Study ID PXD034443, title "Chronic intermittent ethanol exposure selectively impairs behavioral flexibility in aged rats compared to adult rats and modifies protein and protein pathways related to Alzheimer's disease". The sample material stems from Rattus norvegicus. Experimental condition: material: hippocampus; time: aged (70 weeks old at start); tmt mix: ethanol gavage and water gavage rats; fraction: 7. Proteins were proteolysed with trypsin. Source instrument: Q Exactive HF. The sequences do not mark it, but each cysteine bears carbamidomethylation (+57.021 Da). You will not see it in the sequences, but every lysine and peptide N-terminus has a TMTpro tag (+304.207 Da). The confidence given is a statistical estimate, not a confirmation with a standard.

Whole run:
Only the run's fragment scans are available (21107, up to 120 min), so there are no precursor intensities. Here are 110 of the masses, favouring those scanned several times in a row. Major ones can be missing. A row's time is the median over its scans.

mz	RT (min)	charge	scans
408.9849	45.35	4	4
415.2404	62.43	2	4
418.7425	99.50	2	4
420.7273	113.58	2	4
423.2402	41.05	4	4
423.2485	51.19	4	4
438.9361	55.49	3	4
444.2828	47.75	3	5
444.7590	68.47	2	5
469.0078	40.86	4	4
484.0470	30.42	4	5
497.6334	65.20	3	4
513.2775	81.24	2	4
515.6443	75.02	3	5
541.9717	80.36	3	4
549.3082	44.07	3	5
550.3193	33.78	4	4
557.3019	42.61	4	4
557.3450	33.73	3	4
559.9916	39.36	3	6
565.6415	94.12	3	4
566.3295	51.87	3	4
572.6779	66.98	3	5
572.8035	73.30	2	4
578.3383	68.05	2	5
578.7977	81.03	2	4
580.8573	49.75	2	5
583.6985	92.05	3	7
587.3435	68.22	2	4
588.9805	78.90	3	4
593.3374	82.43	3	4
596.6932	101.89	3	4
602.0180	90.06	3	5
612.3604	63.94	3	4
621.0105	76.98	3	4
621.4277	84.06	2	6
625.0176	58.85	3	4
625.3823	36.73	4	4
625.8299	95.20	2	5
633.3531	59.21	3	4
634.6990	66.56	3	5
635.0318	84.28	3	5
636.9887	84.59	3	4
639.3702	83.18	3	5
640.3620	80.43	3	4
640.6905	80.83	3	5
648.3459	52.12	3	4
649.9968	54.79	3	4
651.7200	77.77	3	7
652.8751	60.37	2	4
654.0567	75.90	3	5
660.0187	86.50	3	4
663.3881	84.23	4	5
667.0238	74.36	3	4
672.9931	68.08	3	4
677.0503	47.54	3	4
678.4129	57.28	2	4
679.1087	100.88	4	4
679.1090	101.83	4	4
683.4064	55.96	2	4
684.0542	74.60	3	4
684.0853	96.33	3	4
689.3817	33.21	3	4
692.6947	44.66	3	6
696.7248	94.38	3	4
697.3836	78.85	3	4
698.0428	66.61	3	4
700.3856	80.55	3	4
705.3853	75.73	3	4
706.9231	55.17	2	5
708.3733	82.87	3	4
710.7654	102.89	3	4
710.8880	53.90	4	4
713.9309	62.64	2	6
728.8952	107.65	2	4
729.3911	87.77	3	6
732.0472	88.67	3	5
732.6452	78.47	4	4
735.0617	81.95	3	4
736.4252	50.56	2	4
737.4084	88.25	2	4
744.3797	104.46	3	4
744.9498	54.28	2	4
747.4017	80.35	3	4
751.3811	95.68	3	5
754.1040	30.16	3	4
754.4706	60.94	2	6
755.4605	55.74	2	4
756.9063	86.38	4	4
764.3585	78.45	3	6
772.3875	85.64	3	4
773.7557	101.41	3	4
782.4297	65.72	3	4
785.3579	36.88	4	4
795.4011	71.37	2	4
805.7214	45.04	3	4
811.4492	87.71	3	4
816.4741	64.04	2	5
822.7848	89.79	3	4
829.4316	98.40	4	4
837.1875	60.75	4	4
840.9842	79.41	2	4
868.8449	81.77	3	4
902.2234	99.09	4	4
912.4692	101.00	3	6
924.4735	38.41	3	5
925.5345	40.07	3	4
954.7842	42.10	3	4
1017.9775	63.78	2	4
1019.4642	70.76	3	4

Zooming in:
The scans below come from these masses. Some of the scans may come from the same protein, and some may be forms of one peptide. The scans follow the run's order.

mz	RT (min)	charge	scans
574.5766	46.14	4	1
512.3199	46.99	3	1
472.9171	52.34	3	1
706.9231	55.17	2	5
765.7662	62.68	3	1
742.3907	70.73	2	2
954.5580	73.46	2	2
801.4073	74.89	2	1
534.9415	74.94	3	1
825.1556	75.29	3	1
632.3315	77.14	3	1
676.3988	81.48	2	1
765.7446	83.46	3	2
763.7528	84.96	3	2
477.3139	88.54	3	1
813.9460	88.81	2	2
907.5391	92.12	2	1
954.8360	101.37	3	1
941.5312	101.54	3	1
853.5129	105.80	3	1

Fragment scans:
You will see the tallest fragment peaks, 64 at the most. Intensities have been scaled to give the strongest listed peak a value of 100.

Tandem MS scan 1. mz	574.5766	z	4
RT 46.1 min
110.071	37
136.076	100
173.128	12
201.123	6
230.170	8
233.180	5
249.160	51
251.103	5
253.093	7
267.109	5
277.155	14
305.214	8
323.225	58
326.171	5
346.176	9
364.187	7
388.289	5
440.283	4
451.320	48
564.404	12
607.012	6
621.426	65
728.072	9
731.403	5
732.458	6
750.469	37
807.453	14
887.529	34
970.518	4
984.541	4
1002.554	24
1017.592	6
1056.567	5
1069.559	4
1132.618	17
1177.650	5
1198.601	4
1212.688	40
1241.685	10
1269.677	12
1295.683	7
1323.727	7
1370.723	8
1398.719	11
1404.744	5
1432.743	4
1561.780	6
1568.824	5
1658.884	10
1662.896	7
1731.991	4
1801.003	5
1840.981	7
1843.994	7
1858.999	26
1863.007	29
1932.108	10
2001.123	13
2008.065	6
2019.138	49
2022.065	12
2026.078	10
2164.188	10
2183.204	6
Labelled peaks: imm(H) = 110.071; imm(Y) = 136.076; internal SL-28 = 173.128; internal SL = 201.123; internal YS = 251.103; internal DH = 253.093; internal HE = 267.109; tag ion = 305.214; internal PID = 326.171; internal YSL-18 = 346.176; internal YSL = 364.187; y(1) = 451.320; y(2) = 564.404; y(3) = 621.426; y(4)-18 = 732.458; y(4) = 750.469; y(5) = 887.529; y(6)-18 = 984.541; y(6) = 1002.554; y(8) = 1212.688; y(9)-17 = 1323.727
Candidate: IYSLSSQPIDHEGIK, very strong, 99%
Source protein: Phosphofurin acidic cluster sorting protein 1 (Pacs1, O88588)

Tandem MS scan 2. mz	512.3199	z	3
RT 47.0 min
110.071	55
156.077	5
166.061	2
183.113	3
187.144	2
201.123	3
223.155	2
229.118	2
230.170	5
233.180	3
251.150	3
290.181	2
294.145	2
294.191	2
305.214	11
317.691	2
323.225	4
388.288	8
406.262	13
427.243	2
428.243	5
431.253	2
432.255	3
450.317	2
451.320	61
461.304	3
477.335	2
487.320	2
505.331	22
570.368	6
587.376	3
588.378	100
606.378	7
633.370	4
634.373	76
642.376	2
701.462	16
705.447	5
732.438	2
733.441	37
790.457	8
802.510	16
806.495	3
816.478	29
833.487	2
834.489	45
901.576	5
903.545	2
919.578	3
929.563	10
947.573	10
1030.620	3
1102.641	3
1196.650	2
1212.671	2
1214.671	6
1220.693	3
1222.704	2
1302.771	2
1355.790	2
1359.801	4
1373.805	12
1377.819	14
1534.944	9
Labelled peaks: imm(H) = 110.071; internal VT-18 = 183.113; internal VT = 201.123; internal LH-28 = 223.155; internal VE = 229.118; internal LH = 251.150; tag ion = 305.214; b(1) = 406.262; y(1) = 451.320; a(2) = 477.335; b(2)-18 = 487.320; b(2) = 505.331; y(2)-18 = 570.368; y(2) = 588.378; a(3) = 606.378; b(3) = 634.373; y(3) = 701.462; a(4) = 705.447; b(4) = 733.441; y(4) = 802.510; a(5) = 806.495; b(5)-18 = 816.478; b(5) = 834.489; y(5) = 901.576; a(6) = 919.578; b(6)-18 = 929.563; b(6) = 947.573; y(6) = 1030.620; precursor = 1534.944
Candidate: TVEVTLHK, very strong, 99%
Source protein: Glutamate receptor-interacting protein 1 (Grip1, P97879)

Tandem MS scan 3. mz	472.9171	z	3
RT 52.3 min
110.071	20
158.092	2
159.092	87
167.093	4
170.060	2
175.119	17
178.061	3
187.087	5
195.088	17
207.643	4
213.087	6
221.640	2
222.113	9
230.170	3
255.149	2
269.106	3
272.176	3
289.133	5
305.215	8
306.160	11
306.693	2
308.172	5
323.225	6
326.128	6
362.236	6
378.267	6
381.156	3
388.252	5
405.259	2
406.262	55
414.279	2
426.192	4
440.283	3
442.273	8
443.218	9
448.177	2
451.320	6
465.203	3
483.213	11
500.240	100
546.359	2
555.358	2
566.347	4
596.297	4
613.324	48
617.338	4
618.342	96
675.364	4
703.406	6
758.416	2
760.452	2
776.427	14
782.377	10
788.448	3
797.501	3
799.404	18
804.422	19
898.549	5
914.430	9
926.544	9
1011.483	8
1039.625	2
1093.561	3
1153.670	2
Labelled peaks: imm(H) = 110.071; y(1)-17 = 158.092; imm(W) = 159.092; internal GH-28 = 167.093; y(1) = 175.119; internal GH = 195.088; internal PD = 213.087; y(3)^2 = 222.113; internal HM = 269.106; y(2)-17 = 289.133; tag ion = 305.215; y(2) = 306.160; internal LGH = 308.172; internal GHM = 326.128; a(1) = 378.267; b(1) = 406.262; y(3)-17 = 426.192; y(3) = 443.218; y(4)-17 = 483.213; y(4) = 500.240; y(5)-17 = 596.297; y(5) = 613.324; b(3) = 618.342; a(4) = 776.427; y(6)-17 = 782.377; y(6) = 799.404; b(4) = 804.422; y(7) = 914.430; y(8) = 1011.483
Candidate: TPDWLGHMR, very strong, 99%
Source protein: Phosphofurin acidic cluster sorting protein 1 (Pacs1, O88588)

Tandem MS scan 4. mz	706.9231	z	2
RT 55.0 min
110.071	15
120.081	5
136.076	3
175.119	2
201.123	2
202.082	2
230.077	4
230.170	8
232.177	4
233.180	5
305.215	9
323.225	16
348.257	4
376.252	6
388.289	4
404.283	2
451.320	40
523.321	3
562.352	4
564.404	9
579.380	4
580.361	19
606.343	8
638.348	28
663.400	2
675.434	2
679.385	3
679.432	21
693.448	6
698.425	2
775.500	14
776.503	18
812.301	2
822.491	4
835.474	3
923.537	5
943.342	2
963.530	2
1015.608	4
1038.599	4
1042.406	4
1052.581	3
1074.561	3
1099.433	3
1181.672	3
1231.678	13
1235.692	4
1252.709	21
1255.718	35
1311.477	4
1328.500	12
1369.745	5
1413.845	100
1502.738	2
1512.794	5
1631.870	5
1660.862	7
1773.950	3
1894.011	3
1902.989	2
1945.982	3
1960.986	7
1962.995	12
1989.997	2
Labelled peaks: imm(F) = 120.081; tag ion = 305.215; a(1) = 348.257; b(1) = 376.252; y(1) = 451.320; b(2) = 523.321; y(2)-17 = 562.352; y(2) = 579.380; b(3) = 638.348; y(4) = 775.500
Candidate: AFDPVQK, strong, 95%
Source protein: Syntaxin binding protein 5L (Stxbp5l, D3ZU84)

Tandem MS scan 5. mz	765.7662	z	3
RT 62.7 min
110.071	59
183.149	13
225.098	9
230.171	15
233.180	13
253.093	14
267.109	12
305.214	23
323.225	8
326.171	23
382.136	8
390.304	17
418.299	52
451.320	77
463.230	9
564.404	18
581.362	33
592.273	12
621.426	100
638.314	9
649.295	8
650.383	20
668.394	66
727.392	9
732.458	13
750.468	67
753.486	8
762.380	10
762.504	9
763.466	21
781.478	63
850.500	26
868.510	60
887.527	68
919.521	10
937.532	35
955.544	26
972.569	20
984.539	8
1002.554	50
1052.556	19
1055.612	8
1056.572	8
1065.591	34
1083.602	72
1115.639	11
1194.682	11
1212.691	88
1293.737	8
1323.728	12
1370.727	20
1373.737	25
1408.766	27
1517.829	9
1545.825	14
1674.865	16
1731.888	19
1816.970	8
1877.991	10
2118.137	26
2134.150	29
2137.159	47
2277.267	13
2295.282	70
The same neutral mass as scan 1, in a different charge state, but 17 min later. Recurring here: scan 1's y(1), y(2), y(3), y(4), y(5), y(6) and y(8).
Labelled peaks: imm(H) = 110.071; internal DH-28 = 225.098; internal DH = 253.093; internal HE = 267.109; tag ion = 305.214; internal PID = 326.171; internal DHE = 382.136; a(1) = 390.304; b(1) = 418.299; y(1) = 451.320; internal PIDH = 463.230; y(2) = 564.404; b(2) = 581.362; internal PIDHE = 592.273; y(3) = 621.426; internal PIDHEG = 649.295; b(3)-18 = 650.383; b(3) = 668.394; y(4)-18 = 732.458; y(4) = 750.468; a(4) = 753.486; b(4)-18 = 763.466; b(4) = 781.478; b(5)-18 = 850.500; b(5) = 868.510; y(5) = 887.527; b(6)-18 = 937.532; b(6) = 955.544; y(6)-18 = 984.539; y(6) = 1002.554; a(7) = 1055.612; b(7)-18 = 1065.591; b(7) = 1083.602; y(7) = 1115.639; y(8)-18 = 1194.682; y(8) = 1212.691; b(9) = 1293.737; y(9)-17 = 1323.728; b(10) = 1408.766; a(11) = 1517.829; b(11) = 1545.825; b(12) = 1674.865; b(13) = 1731.888; y(14) = 1877.991; precursor = 2295.282
Candidate: IYSLSSQPIDHEGIK, very strong, 99%
Source protein: Phosphofurin acidic cluster sorting protein 1 (Pacs1, O88588)

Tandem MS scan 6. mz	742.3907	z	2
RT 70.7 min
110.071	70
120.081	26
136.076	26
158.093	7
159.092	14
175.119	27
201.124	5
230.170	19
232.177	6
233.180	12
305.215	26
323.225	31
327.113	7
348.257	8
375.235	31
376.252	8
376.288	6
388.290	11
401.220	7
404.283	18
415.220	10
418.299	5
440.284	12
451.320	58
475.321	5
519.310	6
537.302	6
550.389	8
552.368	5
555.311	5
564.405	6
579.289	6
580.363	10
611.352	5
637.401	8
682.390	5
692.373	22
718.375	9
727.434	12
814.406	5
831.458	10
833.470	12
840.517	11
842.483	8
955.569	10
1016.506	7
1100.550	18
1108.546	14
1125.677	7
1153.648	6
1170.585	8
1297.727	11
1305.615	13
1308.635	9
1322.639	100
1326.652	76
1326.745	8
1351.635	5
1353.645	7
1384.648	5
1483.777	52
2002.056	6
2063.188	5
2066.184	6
Labelled peaks: imm(Y) = 136.076; y(1)-17 = 158.093; y(1) = 175.119; tag ion = 305.215; y(3) = 375.235; a(1) = 440.284; b(2)-18 = 537.302; b(2) = 555.311; b(3) = 718.375; b(4) = 831.458; y(8) = 1016.506; precursor = 1483.777
Candidate: YSYLYDLSR, strong, 90%
Source protein: NBAS subunit of NRZ tethering complex (Nbas, F1M0U5)
Likely co-fragmented peptide: CGGLHVGDAVLAVNGVNLR (3+, m/z 742.41): b(3) = 579.289; b(4) = 692.373; y(8) = 842.483; y(9) = 955.569; b(8) = 1100.550; y(11) = 1125.677; y(13) = 1297.727

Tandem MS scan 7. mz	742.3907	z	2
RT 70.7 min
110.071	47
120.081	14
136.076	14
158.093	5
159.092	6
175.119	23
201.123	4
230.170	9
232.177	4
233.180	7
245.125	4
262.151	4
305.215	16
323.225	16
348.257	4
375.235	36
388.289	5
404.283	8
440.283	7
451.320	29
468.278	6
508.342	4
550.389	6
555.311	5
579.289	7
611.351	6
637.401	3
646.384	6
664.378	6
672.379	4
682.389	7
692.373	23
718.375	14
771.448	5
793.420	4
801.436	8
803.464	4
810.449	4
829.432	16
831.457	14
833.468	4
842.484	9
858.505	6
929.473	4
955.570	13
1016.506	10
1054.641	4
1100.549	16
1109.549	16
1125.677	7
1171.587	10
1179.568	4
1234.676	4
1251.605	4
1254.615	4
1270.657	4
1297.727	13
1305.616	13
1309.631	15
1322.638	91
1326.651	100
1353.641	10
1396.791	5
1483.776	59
The same precursor as scan 6 and at about the same time. Shared peaks include that scan's b(2), b(3), b(4), y(1), y(3) and y(8).
Labelled peaks: imm(Y) = 136.076; y(1)-17 = 158.093; y(1) = 175.119; y(2)-17 = 245.125; y(2) = 262.151; tag ion = 305.215; y(3) = 375.235; a(1) = 440.283; b(1) = 468.278; b(2) = 555.311; b(3) = 718.375; a(4) = 803.464; b(4) = 831.457; y(7) = 929.473; y(8) = 1016.506; b(6) = 1109.549; precursor = 1483.776
Candidate: YSYLYDLSR, very strong, 99%
Source protein: NBAS subunit of NRZ tethering complex (Nbas, F1M0U5)
Likely co-fragmented peptide: CGGLHVGDAVLAVNGVNLR (3+, m/z 742.41): b(3) = 579.289; y(6) = 672.379; b(4) = 692.373; y(7) = 771.448; b(5) = 829.432; y(8) = 842.484; y(9) = 955.570; y(10) = 1054.641; b(8) = 1100.549; y(11) = 1125.677; b(9) = 1171.587; b(10) = 1270.657; y(13) = 1297.727; y(14) = 1396.791

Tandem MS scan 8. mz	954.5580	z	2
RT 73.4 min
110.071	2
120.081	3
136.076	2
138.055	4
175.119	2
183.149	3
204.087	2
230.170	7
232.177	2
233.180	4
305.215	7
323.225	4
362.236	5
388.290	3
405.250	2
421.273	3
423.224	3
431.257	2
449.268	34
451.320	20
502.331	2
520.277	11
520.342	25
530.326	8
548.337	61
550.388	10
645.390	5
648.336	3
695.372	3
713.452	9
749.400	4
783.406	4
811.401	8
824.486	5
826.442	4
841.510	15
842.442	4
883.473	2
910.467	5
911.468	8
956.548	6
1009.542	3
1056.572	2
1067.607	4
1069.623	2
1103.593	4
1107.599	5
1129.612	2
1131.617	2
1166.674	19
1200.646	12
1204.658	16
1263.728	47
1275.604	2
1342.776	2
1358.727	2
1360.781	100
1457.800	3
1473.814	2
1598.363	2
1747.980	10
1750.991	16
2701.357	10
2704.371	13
Labelled peaks: imm(Y) = 136.076; tag ion = 305.215; b(1) = 362.236; internal PPPL = 405.250; a(2) = 421.273; internal PPLD = 423.224; b(2)-18 = 431.257; b(2) = 449.268; y(1) = 451.320; internal PPPLD = 520.277; a(3) = 520.342; b(3)-18 = 530.326; b(3) = 548.337; y(2) = 550.388; b(4) = 645.390; internal PPPLDQ = 648.336; y(3) = 713.452; y(4)-17 = 824.486; y(4) = 841.510; b(8) = 1067.607; y(6) = 1069.623; y(7) = 1166.674; y(8) = 1263.728; y(9)-18 = 1342.776; b(10) = 1358.727; y(9) = 1360.781; b(11) = 1457.800
Candidate: GSVPPPLDQYVK, very strong, 99%
Source protein: CLPTM1 regulator of GABA type A receptor forward trafficking (Clptm1, A0ABK0M049)

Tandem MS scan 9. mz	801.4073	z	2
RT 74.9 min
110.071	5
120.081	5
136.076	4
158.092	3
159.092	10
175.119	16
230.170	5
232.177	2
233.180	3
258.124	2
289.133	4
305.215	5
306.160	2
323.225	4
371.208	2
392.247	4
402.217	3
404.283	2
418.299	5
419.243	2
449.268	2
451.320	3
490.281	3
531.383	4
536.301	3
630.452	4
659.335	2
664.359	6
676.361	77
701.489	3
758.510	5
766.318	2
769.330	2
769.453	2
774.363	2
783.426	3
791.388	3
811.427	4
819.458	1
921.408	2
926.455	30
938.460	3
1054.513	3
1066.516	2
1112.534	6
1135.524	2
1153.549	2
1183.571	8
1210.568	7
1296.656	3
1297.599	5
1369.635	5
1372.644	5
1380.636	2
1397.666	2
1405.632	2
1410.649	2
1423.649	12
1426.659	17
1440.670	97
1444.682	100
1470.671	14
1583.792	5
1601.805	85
Labelled peaks: imm(F) = 120.081; y(1)-17 = 158.092; imm(W) = 159.092; y(1) = 175.119; y(2)-17 = 289.133; tag ion = 305.215; y(2) = 306.160; internal WAL = 371.208; b(1) = 392.247; y(3)-17 = 402.217; y(3) = 419.243; b(2) = 449.268; y(4) = 490.281; b(3) = 536.301; y(5)-17 = 659.335; b(4) = 664.359; y(5) = 676.361; y(6)-17 = 774.363; y(6) = 791.388; b(5) = 811.427; b(6) = 926.455; y(7) = 938.460; y(8) = 1066.516; b(7) = 1112.534; y(9) = 1153.549; b(8) = 1183.571; y(10) = 1210.568; b(9) = 1296.656; precursor = 1601.805
Candidate: SGSQFDWALMR, very strong, 99%
Source protein: Leucine-rich PPR motif-containing protein, mitochondrial (Lrpprc, Q5SGE0)

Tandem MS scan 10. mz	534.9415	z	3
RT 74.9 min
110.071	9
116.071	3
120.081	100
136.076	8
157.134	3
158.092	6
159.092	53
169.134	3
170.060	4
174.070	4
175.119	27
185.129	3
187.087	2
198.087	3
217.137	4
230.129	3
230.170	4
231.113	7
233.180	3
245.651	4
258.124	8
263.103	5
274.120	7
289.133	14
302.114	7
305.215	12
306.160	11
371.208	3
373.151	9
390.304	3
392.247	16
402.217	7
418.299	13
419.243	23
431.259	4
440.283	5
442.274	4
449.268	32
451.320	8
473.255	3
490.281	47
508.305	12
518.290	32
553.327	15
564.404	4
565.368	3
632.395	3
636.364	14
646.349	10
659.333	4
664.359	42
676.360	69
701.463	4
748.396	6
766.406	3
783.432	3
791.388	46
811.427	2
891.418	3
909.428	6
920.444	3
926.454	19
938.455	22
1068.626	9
Labelled peaks: imm(F) = 120.081; internal AL-28 = 157.134; y(1)-17 = 158.092; imm(W) = 159.092; y(1) = 175.119; internal AL = 185.129; internal WA-28 = 230.129; internal WA = 258.124; internal FD = 263.103; internal DW-28 = 274.120; y(2)-17 = 289.133; internal DW = 302.114; tag ion = 305.215; y(2) = 306.160; internal WAL = 371.208; internal DWA = 373.151; b(1) = 392.247; y(3)-17 = 402.217; y(3) = 419.243; b(2)-18 = 431.259; b(2) = 449.268; y(4)-17 = 473.255; y(4) = 490.281; a(3) = 508.305; b(3)-18 = 518.290; a(4) = 636.364; b(4)-18 = 646.349; y(5)-17 = 659.333; b(4) = 664.359; y(5) = 676.360; a(5) = 783.432; y(6) = 791.388; b(5) = 811.427; b(6)-17 = 909.428; y(7)-18 = 920.444; b(6) = 926.454; y(7) = 938.455
Candidate: SGSQFDWALMR as its M+1 isotope, very strong, 99%
Source protein: Leucine-rich PPR motif-containing protein, mitochondrial (Lrpprc, Q5SGE0)

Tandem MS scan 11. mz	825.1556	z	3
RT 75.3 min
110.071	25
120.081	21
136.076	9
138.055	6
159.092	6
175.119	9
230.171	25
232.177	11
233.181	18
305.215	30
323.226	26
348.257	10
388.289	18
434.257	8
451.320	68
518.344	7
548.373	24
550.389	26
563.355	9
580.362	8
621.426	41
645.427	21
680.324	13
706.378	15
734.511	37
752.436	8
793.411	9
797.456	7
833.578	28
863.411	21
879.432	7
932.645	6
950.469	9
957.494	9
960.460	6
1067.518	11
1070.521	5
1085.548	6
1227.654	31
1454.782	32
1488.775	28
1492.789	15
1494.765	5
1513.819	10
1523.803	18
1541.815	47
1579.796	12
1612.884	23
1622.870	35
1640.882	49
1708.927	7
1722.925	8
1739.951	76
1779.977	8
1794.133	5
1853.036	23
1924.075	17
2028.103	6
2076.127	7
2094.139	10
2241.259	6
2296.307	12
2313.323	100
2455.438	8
Labelled peaks: tag ion = 305.215; b(1) = 434.257; y(1) = 451.320; y(2) = 550.389; y(3) = 621.426; b(3) = 680.324; y(4) = 734.511; y(5) = 833.578; y(6) = 932.645; b(5) = 1227.654; b(7) = 1454.782; a(8) = 1513.819; b(8)-18 = 1523.803; b(8) = 1541.815; a(9) = 1612.884; b(9)-18 = 1622.870; b(9) = 1640.882; b(10)-17 = 1722.925; b(10) = 1739.951; y(11) = 1794.133; b(11) = 1853.036; b(12) = 1924.075
Candidate: EMDKDLNSVVIAVK, very strong, 99%
Source protein: Phosphofurin acidic cluster sorting protein 1 (Pacs1, O88588)

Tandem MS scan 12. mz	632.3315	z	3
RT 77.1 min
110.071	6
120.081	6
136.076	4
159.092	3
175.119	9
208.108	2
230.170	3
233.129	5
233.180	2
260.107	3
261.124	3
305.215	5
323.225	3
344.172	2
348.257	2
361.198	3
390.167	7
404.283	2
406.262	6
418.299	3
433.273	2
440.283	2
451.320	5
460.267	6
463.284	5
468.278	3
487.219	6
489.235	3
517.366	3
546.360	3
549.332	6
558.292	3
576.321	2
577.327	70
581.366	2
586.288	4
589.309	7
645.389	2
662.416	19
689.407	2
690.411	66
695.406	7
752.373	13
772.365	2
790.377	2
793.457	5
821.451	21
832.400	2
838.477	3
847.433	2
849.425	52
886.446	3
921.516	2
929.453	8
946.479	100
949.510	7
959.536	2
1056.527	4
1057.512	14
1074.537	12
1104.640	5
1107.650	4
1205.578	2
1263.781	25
Labelled peaks: imm(Y) = 136.076; imm(W) = 159.092; y(1) = 175.119; internal PY-28 = 233.129; internal MQ = 260.107; internal PY = 261.124; tag ion = 305.215; y(2)-17 = 344.172; y(2) = 361.198; internal PYE = 390.167; b(1) = 406.262; y(3) = 460.267; b(2) = 463.284; internal PPYE = 487.219; internal PYEV = 489.235; a(3) = 549.332; b(3) = 577.327; internal PPYEV = 586.288; y(4) = 589.309; a(4) = 662.416; b(4) = 690.411; y(5) = 752.373; internal PPYEVW = 772.365; a(5) = 793.457; b(5) = 821.451; y(6)-17 = 832.400; y(6) = 849.425; a(6) = 921.516; y(7)-17 = 929.453; y(7) = 946.479; b(6) = 949.510; y(8)-18 = 1056.527; y(8)-17 = 1057.512; y(8) = 1074.537; y(9) = 1205.578
Candidate: TGNLMQPPYEVWR, very strong, 99%
Source protein: Syntaxin binding protein 5L (Stxbp5l, D3ZU84)

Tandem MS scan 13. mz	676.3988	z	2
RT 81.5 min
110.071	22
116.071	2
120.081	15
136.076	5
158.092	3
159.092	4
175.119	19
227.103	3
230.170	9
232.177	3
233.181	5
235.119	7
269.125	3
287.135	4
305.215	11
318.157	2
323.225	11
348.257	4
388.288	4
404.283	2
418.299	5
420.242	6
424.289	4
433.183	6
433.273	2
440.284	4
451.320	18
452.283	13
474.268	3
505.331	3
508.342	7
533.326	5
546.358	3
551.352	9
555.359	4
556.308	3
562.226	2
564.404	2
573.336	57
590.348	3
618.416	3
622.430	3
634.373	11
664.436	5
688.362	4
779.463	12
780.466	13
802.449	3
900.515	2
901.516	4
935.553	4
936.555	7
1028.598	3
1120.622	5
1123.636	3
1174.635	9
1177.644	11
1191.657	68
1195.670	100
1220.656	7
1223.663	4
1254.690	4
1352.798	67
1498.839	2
Labelled peaks: imm(F) = 120.081; y(1)-17 = 158.092; y(1) = 175.119; y(2)-17 = 287.135; tag ion = 305.215; a(1) = 424.289; b(1) = 452.283; y(4) = 474.268; b(2) = 551.352; y(5)-17 = 556.308; y(5) = 573.336; b(3) = 664.436; y(6) = 688.362; b(4) = 779.463; y(8) = 900.515; b(6) = 935.553
Candidate: FVIDVGLER, very strong, 99%
Source protein: Putative pre-mRNA-splicing factor ATP-dependent RNA helicase DHX32 (Dhx32, A6HX39)

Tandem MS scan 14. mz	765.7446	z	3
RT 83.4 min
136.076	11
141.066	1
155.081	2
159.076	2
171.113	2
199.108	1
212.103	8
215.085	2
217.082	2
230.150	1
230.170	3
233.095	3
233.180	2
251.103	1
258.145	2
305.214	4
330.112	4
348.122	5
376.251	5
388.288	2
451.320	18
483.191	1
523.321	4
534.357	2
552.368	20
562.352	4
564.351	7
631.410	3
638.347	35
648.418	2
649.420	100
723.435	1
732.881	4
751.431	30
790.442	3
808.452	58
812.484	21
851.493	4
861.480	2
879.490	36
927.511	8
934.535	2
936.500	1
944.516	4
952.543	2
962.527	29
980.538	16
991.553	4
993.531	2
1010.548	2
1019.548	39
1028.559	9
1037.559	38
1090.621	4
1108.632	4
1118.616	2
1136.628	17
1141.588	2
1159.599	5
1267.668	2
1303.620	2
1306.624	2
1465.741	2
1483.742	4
Labelled peaks: imm(Y) = 136.076; internal TG-18 = 141.066; internal TG = 159.076; internal LG = 171.113; internal PT = 199.108; internal MT-18 = 215.085; internal TD = 217.082; internal MT = 233.095; internal TGV = 258.145; tag ion = 305.214; internal MTD-18 = 330.112; internal MTD = 348.122; b(1) = 376.251; y(1) = 451.320; b(2) = 523.321; y(2)-18 = 534.357; y(2) = 552.368; y(3)-18 = 631.410; b(3) = 638.347; y(3) = 649.420; a(4) = 723.435; b(4) = 751.431; b(5)-18 = 790.442; b(5) = 808.452; y(4) = 812.484; a(6) = 851.493; b(6)-18 = 861.480; b(6) = 879.490; y(5) = 927.511; a(7) = 952.543; b(7)-18 = 962.527; b(7) = 980.538; y(6)-18 = 1010.548; b(8)-18 = 1019.548; y(6) = 1028.559; b(8) = 1037.559; a(9) = 1108.632; b(9)-18 = 1118.616; b(9) = 1136.628; y(7)-18 = 1141.588; y(7) = 1159.599; b(10) = 1267.668; b(12)-18 = 1465.741; b(12) = 1483.742
Candidate: AFDLGATGVMTDYPTK, very strong, 99%
Source protein: Lysophospholipase D GDPD1 (Gdpd1, Q0VGK4)

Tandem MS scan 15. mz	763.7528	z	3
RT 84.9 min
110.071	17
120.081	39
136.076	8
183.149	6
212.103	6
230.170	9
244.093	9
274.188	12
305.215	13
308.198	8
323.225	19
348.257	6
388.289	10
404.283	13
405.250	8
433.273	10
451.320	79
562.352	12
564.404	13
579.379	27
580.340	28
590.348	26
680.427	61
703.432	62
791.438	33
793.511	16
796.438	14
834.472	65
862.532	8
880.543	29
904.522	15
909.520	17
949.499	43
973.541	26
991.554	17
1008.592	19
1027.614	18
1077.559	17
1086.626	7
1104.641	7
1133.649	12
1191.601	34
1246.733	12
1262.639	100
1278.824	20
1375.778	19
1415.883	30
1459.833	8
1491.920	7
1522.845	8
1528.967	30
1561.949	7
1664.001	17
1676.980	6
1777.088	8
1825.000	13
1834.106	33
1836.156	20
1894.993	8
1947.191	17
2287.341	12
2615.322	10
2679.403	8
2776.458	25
Labelled peaks: imm(F) = 120.081; internal DQ = 244.093; tag ion = 305.215; b(1) = 404.283; y(1) = 451.320; a(3) = 562.352; y(2) = 579.379; b(3) = 590.348; y(3) = 680.427; b(4) = 703.432; y(4) = 793.511; b(5) = 834.472; y(5)-18 = 862.532; y(5) = 880.543; b(6) = 949.499; y(6) = 1027.614; b(7) = 1077.559; b(8) = 1191.601; b(9) = 1262.639
Candidate: VGELMDQNAFSLTQK, very strong, 99%
Source protein: General transcription and DNA repair factor IIH subunit TFB5 (Gtf2h5, A6KP01)

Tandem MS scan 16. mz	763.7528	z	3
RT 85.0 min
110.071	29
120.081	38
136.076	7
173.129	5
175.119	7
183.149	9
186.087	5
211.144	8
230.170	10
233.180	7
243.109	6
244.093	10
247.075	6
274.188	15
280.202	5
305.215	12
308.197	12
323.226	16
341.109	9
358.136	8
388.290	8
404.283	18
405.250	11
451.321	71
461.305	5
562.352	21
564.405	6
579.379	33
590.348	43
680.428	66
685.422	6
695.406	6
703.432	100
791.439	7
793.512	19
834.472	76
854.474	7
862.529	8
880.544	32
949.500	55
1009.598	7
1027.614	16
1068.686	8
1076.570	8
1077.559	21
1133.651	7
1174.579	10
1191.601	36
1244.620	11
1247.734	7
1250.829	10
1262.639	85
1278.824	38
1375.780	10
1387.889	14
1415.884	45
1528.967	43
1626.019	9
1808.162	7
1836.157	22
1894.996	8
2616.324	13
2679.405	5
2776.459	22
Same precursor as scan 15 and at about the same time. Recurring here: that scan's b(8), b(9), y(1), y(2), y(3), y(4), y(5) and y(6).
Labelled peaks: imm(F) = 120.081; internal NA = 186.087; internal QN = 243.109; internal DQ = 244.093; internal MD = 247.075; tag ion = 305.215; internal DQN = 358.136; b(1) = 404.283; y(1) = 451.321; b(2) = 461.305; a(3) = 562.352; y(2) = 579.379; b(3) = 590.348; y(3) = 680.428; b(4)-18 = 685.422; b(4) = 703.432; y(4) = 793.512; b(5) = 834.472; y(5)-18 = 862.529; y(5) = 880.544; b(6) = 949.500; y(6)-18 = 1009.598; y(6) = 1027.614; b(7) = 1077.559; b(8)-17 = 1174.579; b(8) = 1191.601; b(9)-18 = 1244.620; b(9) = 1262.639
Candidate: VGELMDQNAFSLTQK, very strong, 99%
Source protein: General transcription and DNA repair factor IIH subunit TFB5 (Gtf2h5, A6KP01)

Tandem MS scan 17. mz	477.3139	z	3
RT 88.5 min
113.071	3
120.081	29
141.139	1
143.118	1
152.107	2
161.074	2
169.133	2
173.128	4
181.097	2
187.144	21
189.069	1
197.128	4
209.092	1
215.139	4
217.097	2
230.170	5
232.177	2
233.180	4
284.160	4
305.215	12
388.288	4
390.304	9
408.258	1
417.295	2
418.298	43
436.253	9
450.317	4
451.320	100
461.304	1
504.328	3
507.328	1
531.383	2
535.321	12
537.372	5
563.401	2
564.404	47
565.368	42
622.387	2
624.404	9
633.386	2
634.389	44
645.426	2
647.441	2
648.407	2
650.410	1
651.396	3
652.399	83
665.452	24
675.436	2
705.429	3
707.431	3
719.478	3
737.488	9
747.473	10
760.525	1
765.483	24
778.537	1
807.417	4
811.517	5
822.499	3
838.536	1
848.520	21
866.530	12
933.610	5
Labelled peaks: imm(F) = 120.081; internal LT-28 = 187.144; internal LT-18 = 197.128; internal LT = 215.139; tag ion = 305.215; a(1) = 390.304; b(1) = 418.298; y(1) = 451.320; a(2) = 537.372; y(2) = 564.404; b(2) = 565.368; a(3) = 624.404; b(3)-18 = 634.389; y(3)-18 = 647.441; b(3) = 652.399; y(3) = 665.452; a(4) = 737.488; b(4)-18 = 747.473; y(4)-18 = 760.525; b(4) = 765.483; y(4) = 778.537; a(5) = 838.536; b(5)-18 = 848.520; b(5) = 866.530
Candidate: LFSLTLK, very strong, 99%
Source protein: Phosphofurin acidic cluster sorting protein 1 (Pacs1, O88588)

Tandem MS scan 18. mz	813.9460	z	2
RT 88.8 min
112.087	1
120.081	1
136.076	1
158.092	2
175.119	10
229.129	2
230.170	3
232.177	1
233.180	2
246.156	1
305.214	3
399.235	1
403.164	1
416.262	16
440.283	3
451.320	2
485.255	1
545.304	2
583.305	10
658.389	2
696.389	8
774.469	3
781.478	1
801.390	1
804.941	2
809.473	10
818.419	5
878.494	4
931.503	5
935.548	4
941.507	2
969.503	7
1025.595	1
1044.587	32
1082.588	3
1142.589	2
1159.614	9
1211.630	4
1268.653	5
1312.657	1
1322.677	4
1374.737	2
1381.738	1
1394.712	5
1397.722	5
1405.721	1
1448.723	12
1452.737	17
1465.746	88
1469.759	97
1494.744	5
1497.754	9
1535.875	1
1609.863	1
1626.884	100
Labelled peaks: imm(R-17) = 112.087; imm(Y) = 136.076; y(1)-17 = 158.092; y(1) = 175.119; y(2)-17 = 229.129; y(2) = 246.156; tag ion = 305.214; y(4)-17 = 399.235; internal CLE = 403.164; y(4) = 416.262; a(1) = 440.283; y(5) = 545.304; b(2) = 583.305; y(6) = 658.389; b(3) = 696.389; a(4) = 781.478; y(7)-17 = 801.390; precursor-18^2 = 804.941; b(4) = 809.473; y(7) = 818.419; y(8) = 931.503; a(5) = 941.507; b(5) = 969.503; y(9) = 1044.587; b(6) = 1082.588; y(10)-17 = 1142.589; y(10) = 1159.614; b(7) = 1211.630; b(8) = 1268.653; b(9) = 1381.738; precursor = 1626.884
Candidate: YDLLCLEGLAR, very strong, 99%
Source protein: Phenylalanine--tRNA ligase beta subunit (Farsb, Q68FT7)

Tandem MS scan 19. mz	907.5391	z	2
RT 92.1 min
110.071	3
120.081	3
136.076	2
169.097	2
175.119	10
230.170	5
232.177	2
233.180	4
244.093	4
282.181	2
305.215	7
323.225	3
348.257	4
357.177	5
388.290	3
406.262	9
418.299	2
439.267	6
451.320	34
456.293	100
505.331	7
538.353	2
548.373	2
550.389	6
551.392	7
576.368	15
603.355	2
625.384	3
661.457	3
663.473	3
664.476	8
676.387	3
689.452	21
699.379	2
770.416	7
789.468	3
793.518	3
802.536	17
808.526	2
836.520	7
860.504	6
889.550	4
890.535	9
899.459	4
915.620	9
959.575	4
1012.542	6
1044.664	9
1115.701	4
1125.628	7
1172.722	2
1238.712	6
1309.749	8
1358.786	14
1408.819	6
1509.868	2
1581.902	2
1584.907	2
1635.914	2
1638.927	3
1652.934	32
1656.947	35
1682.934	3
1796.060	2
Labelled peaks: internal PA = 169.097; y(1) = 175.119; internal GAD = 244.093; internal PAL = 282.181; tag ion = 305.215; b(1) = 406.262; y(4)-17 = 439.267; y(4) = 456.293; b(2) = 505.331; a(3) = 548.373; b(3) = 576.368; a(4) = 661.457; b(4) = 689.452; y(7) = 699.379; y(8) = 770.416; b(5) = 802.536; y(9) = 899.459; b(6) = 915.620; y(10) = 1012.542; b(7) = 1044.664; b(8) = 1115.701; y(11) = 1125.628; b(9) = 1172.722; y(12) = 1238.712; y(13) = 1309.749; b(11) = 1358.786; y(14) = 1408.819
Candidate: TVALLLEAGADPALR, very strong, 99%
Source protein: Ankyrin repeat domain 29 (Ankrd29, A0A8I6A693)

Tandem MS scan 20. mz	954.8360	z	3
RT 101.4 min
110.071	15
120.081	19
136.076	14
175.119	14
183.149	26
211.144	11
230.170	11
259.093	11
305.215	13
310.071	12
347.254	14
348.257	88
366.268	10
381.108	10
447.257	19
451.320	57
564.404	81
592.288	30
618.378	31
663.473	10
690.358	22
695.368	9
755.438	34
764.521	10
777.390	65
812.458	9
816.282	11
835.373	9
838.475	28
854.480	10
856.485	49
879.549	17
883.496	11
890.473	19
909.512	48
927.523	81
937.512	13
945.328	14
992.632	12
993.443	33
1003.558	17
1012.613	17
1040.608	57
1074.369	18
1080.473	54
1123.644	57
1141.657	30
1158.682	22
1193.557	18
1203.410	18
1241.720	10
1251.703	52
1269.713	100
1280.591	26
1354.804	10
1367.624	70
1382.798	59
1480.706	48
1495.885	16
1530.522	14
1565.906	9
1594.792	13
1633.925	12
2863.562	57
Labelled peaks: imm(H) = 110.071; y(1) = 175.119; tag ion = 305.215; y(5) = 592.288; b(3) = 618.378; b(4) = 755.438; y(8) = 835.373; b(5)-18 = 838.475; b(5) = 856.485; b(6)-18 = 909.512; b(6) = 927.523; y(10) = 993.443; a(7) = 1012.613; b(7) = 1040.608; y(11) = 1080.473; b(8)-18 = 1123.644; b(8) = 1141.657; y(12) = 1193.557; a(9) = 1241.720; b(9)-18 = 1251.703; b(9) = 1269.713; y(13) = 1280.591; a(10) = 1354.804; y(14) = 1367.624; b(10) = 1382.798; y(15) = 1480.706; b(11) = 1495.885
Candidate: DVVHTAITQIISSLSGTGADLCGSR, very strong, 99%
Source protein: NBAS subunit of NRZ tethering complex (Nbas, F1M0U5)

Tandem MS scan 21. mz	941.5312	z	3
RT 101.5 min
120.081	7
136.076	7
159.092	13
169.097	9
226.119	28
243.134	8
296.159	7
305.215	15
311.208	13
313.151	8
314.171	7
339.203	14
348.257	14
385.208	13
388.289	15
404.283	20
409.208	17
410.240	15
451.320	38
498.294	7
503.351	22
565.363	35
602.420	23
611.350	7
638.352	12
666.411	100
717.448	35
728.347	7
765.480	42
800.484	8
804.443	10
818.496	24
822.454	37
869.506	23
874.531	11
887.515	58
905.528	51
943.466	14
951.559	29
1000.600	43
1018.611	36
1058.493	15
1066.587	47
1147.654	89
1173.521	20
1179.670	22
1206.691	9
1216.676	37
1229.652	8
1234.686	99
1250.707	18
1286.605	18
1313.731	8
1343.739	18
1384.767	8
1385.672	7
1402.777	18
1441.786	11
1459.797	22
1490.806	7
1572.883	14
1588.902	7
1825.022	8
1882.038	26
Labelled peaks: imm(W) = 159.092; internal PA = 169.097; internal PAG = 226.119; internal LE = 243.134; tag ion = 305.215; internal SPAG = 313.151; internal VVD = 314.171; internal PAGL = 339.203; b(1) = 404.283; internal PAGLA = 410.240; y(1) = 451.320; b(2) = 503.351; y(2) = 565.363; b(3) = 602.420; y(3) = 666.411; b(4) = 717.448; y(4) = 765.480; b(5)-18 = 800.484; b(5) = 818.496; b(6)-18 = 887.515; b(6) = 905.528; y(5) = 951.559; b(7)-18 = 1000.600; b(7) = 1018.611; y(6) = 1066.587; b(8) = 1147.654; y(7) = 1179.670; a(9) = 1206.691; b(9)-18 = 1216.676; b(9) = 1234.686; y(8) = 1250.707; b(10)-18 = 1313.731; b(11)-18 = 1384.767; b(11) = 1402.777; b(12)-18 = 1441.786; b(12) = 1459.797; b(13) = 1572.883; y(12) = 1588.902
Candidate: VVVDTSLESPAGLAIDWVTNK, very strong, 99%
Source protein: Low-density lipoprotein receptor-related protein 4 (Lrp4, Q9QYP1)

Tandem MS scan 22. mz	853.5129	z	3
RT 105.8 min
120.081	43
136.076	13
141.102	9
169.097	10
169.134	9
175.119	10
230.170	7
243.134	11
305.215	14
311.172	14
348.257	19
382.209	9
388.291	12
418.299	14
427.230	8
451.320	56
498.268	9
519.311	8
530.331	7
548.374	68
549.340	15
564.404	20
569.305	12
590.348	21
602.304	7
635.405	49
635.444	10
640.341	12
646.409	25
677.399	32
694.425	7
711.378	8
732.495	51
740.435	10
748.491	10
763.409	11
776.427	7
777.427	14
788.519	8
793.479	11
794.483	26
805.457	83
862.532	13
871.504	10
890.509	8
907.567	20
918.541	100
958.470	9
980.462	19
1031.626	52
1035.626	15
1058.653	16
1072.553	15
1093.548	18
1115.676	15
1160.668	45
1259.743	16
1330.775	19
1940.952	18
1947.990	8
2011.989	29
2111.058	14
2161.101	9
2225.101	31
Labelled peaks: internal LE = 243.134; tag ion = 305.215; internal PVN = 311.172; y(1) = 451.320; y(2) = 548.374; b(2) = 549.340; y(3) = 635.405; b(3) = 677.399; y(4) = 748.491; b(4) = 805.457; y(5) = 862.532; b(5) = 918.541; b(6) = 1031.626; y(7) = 1058.653; y(8) = 1115.676; b(7) = 1160.668; b(8) = 1259.743; b(9) = 1330.775
Candidate: MIQQLLEVAIGPVNISPK, very strong, 98%
Source protein: NBAS subunit of NRZ tethering complex (Nbas, F1M0U5)
Likely co-fragmented peptide: IVEFLQSFDEITAM[Oxidation]TGDGVNDAPALK (4+, m/z 852.20): y(2) = 564.404; y(3) = 635.444; b(3) = 646.409; y(4) = 732.495; b(4) = 793.479

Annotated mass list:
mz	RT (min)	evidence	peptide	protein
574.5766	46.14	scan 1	IYSLSSQPIDHEGIK	Pacs1
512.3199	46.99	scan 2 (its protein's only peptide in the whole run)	TVEVTLHK	Grip1 (rests on one peptide)
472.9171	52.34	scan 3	TPDWLGHMR	Pacs1
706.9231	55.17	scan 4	AFDPVQK	Stxbp5l
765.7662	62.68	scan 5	IYSLSSQPIDHEGIK	Pacs1
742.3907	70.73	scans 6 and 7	YSYLYDLSR	Nbas
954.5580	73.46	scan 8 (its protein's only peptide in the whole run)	GSVPPPLDQYVK	Clptm1 (rests on one peptide)
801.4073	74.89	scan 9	SGSQFDWALMR	Lrpprc
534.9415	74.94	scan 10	SGSQFDWALMR as its M+1 isotope	Lrpprc
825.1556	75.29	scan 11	EMDKDLNSVVIAVK	Pacs1
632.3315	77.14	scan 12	TGNLMQPPYEVWR	Stxbp5l
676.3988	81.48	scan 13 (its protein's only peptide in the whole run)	FVIDVGLER	Dhx32 (rests on one peptide)
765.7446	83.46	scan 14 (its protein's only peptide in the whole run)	AFDLGATGVMTDYPTK	Gdpd1 (rests on one peptide)
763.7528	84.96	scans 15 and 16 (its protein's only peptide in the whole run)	VGELMDQNAFSLTQK	Gtf2h5 (rests on one peptide)
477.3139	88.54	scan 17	LFSLTLK	Pacs1
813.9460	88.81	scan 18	YDLLCLEGLAR	Farsb
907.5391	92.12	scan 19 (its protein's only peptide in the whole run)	TVALLLEAGADPALR	Ankrd29 (rests on one peptide)
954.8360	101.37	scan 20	DVVHTAITQIISSLSGTGADLCGSR	Nbas
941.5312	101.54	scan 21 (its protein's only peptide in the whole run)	VVVDTSLESPAGLAIDWVTNK	Lrp4 (rests on one peptide)
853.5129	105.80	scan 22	MIQQLLEVAIGPVNISPK	Nbas

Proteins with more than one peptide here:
- Scans 1, 3, 5, 11 and 17: 4 peptides of Phosphofurin acidic cluster sorting protein 1 (Pacs1, O88588). These scans cover residues 118-124, 131-144, 248-262 and 648-656 of its 961 residues.
- Scans 4 and 12: 2 peptides of Syntaxin binding protein 5L (Stxbp5l, D3ZU84). These scans cover residues 76-82 and 904-916 of its 1185 residues.
- Scans 6, 7, 20 and 22: 3 peptides of NBAS subunit of NRZ tethering complex (Nbas, F1M0U5). These scans cover residues 2009-2017 and 2039-2081 of its 2393 residues.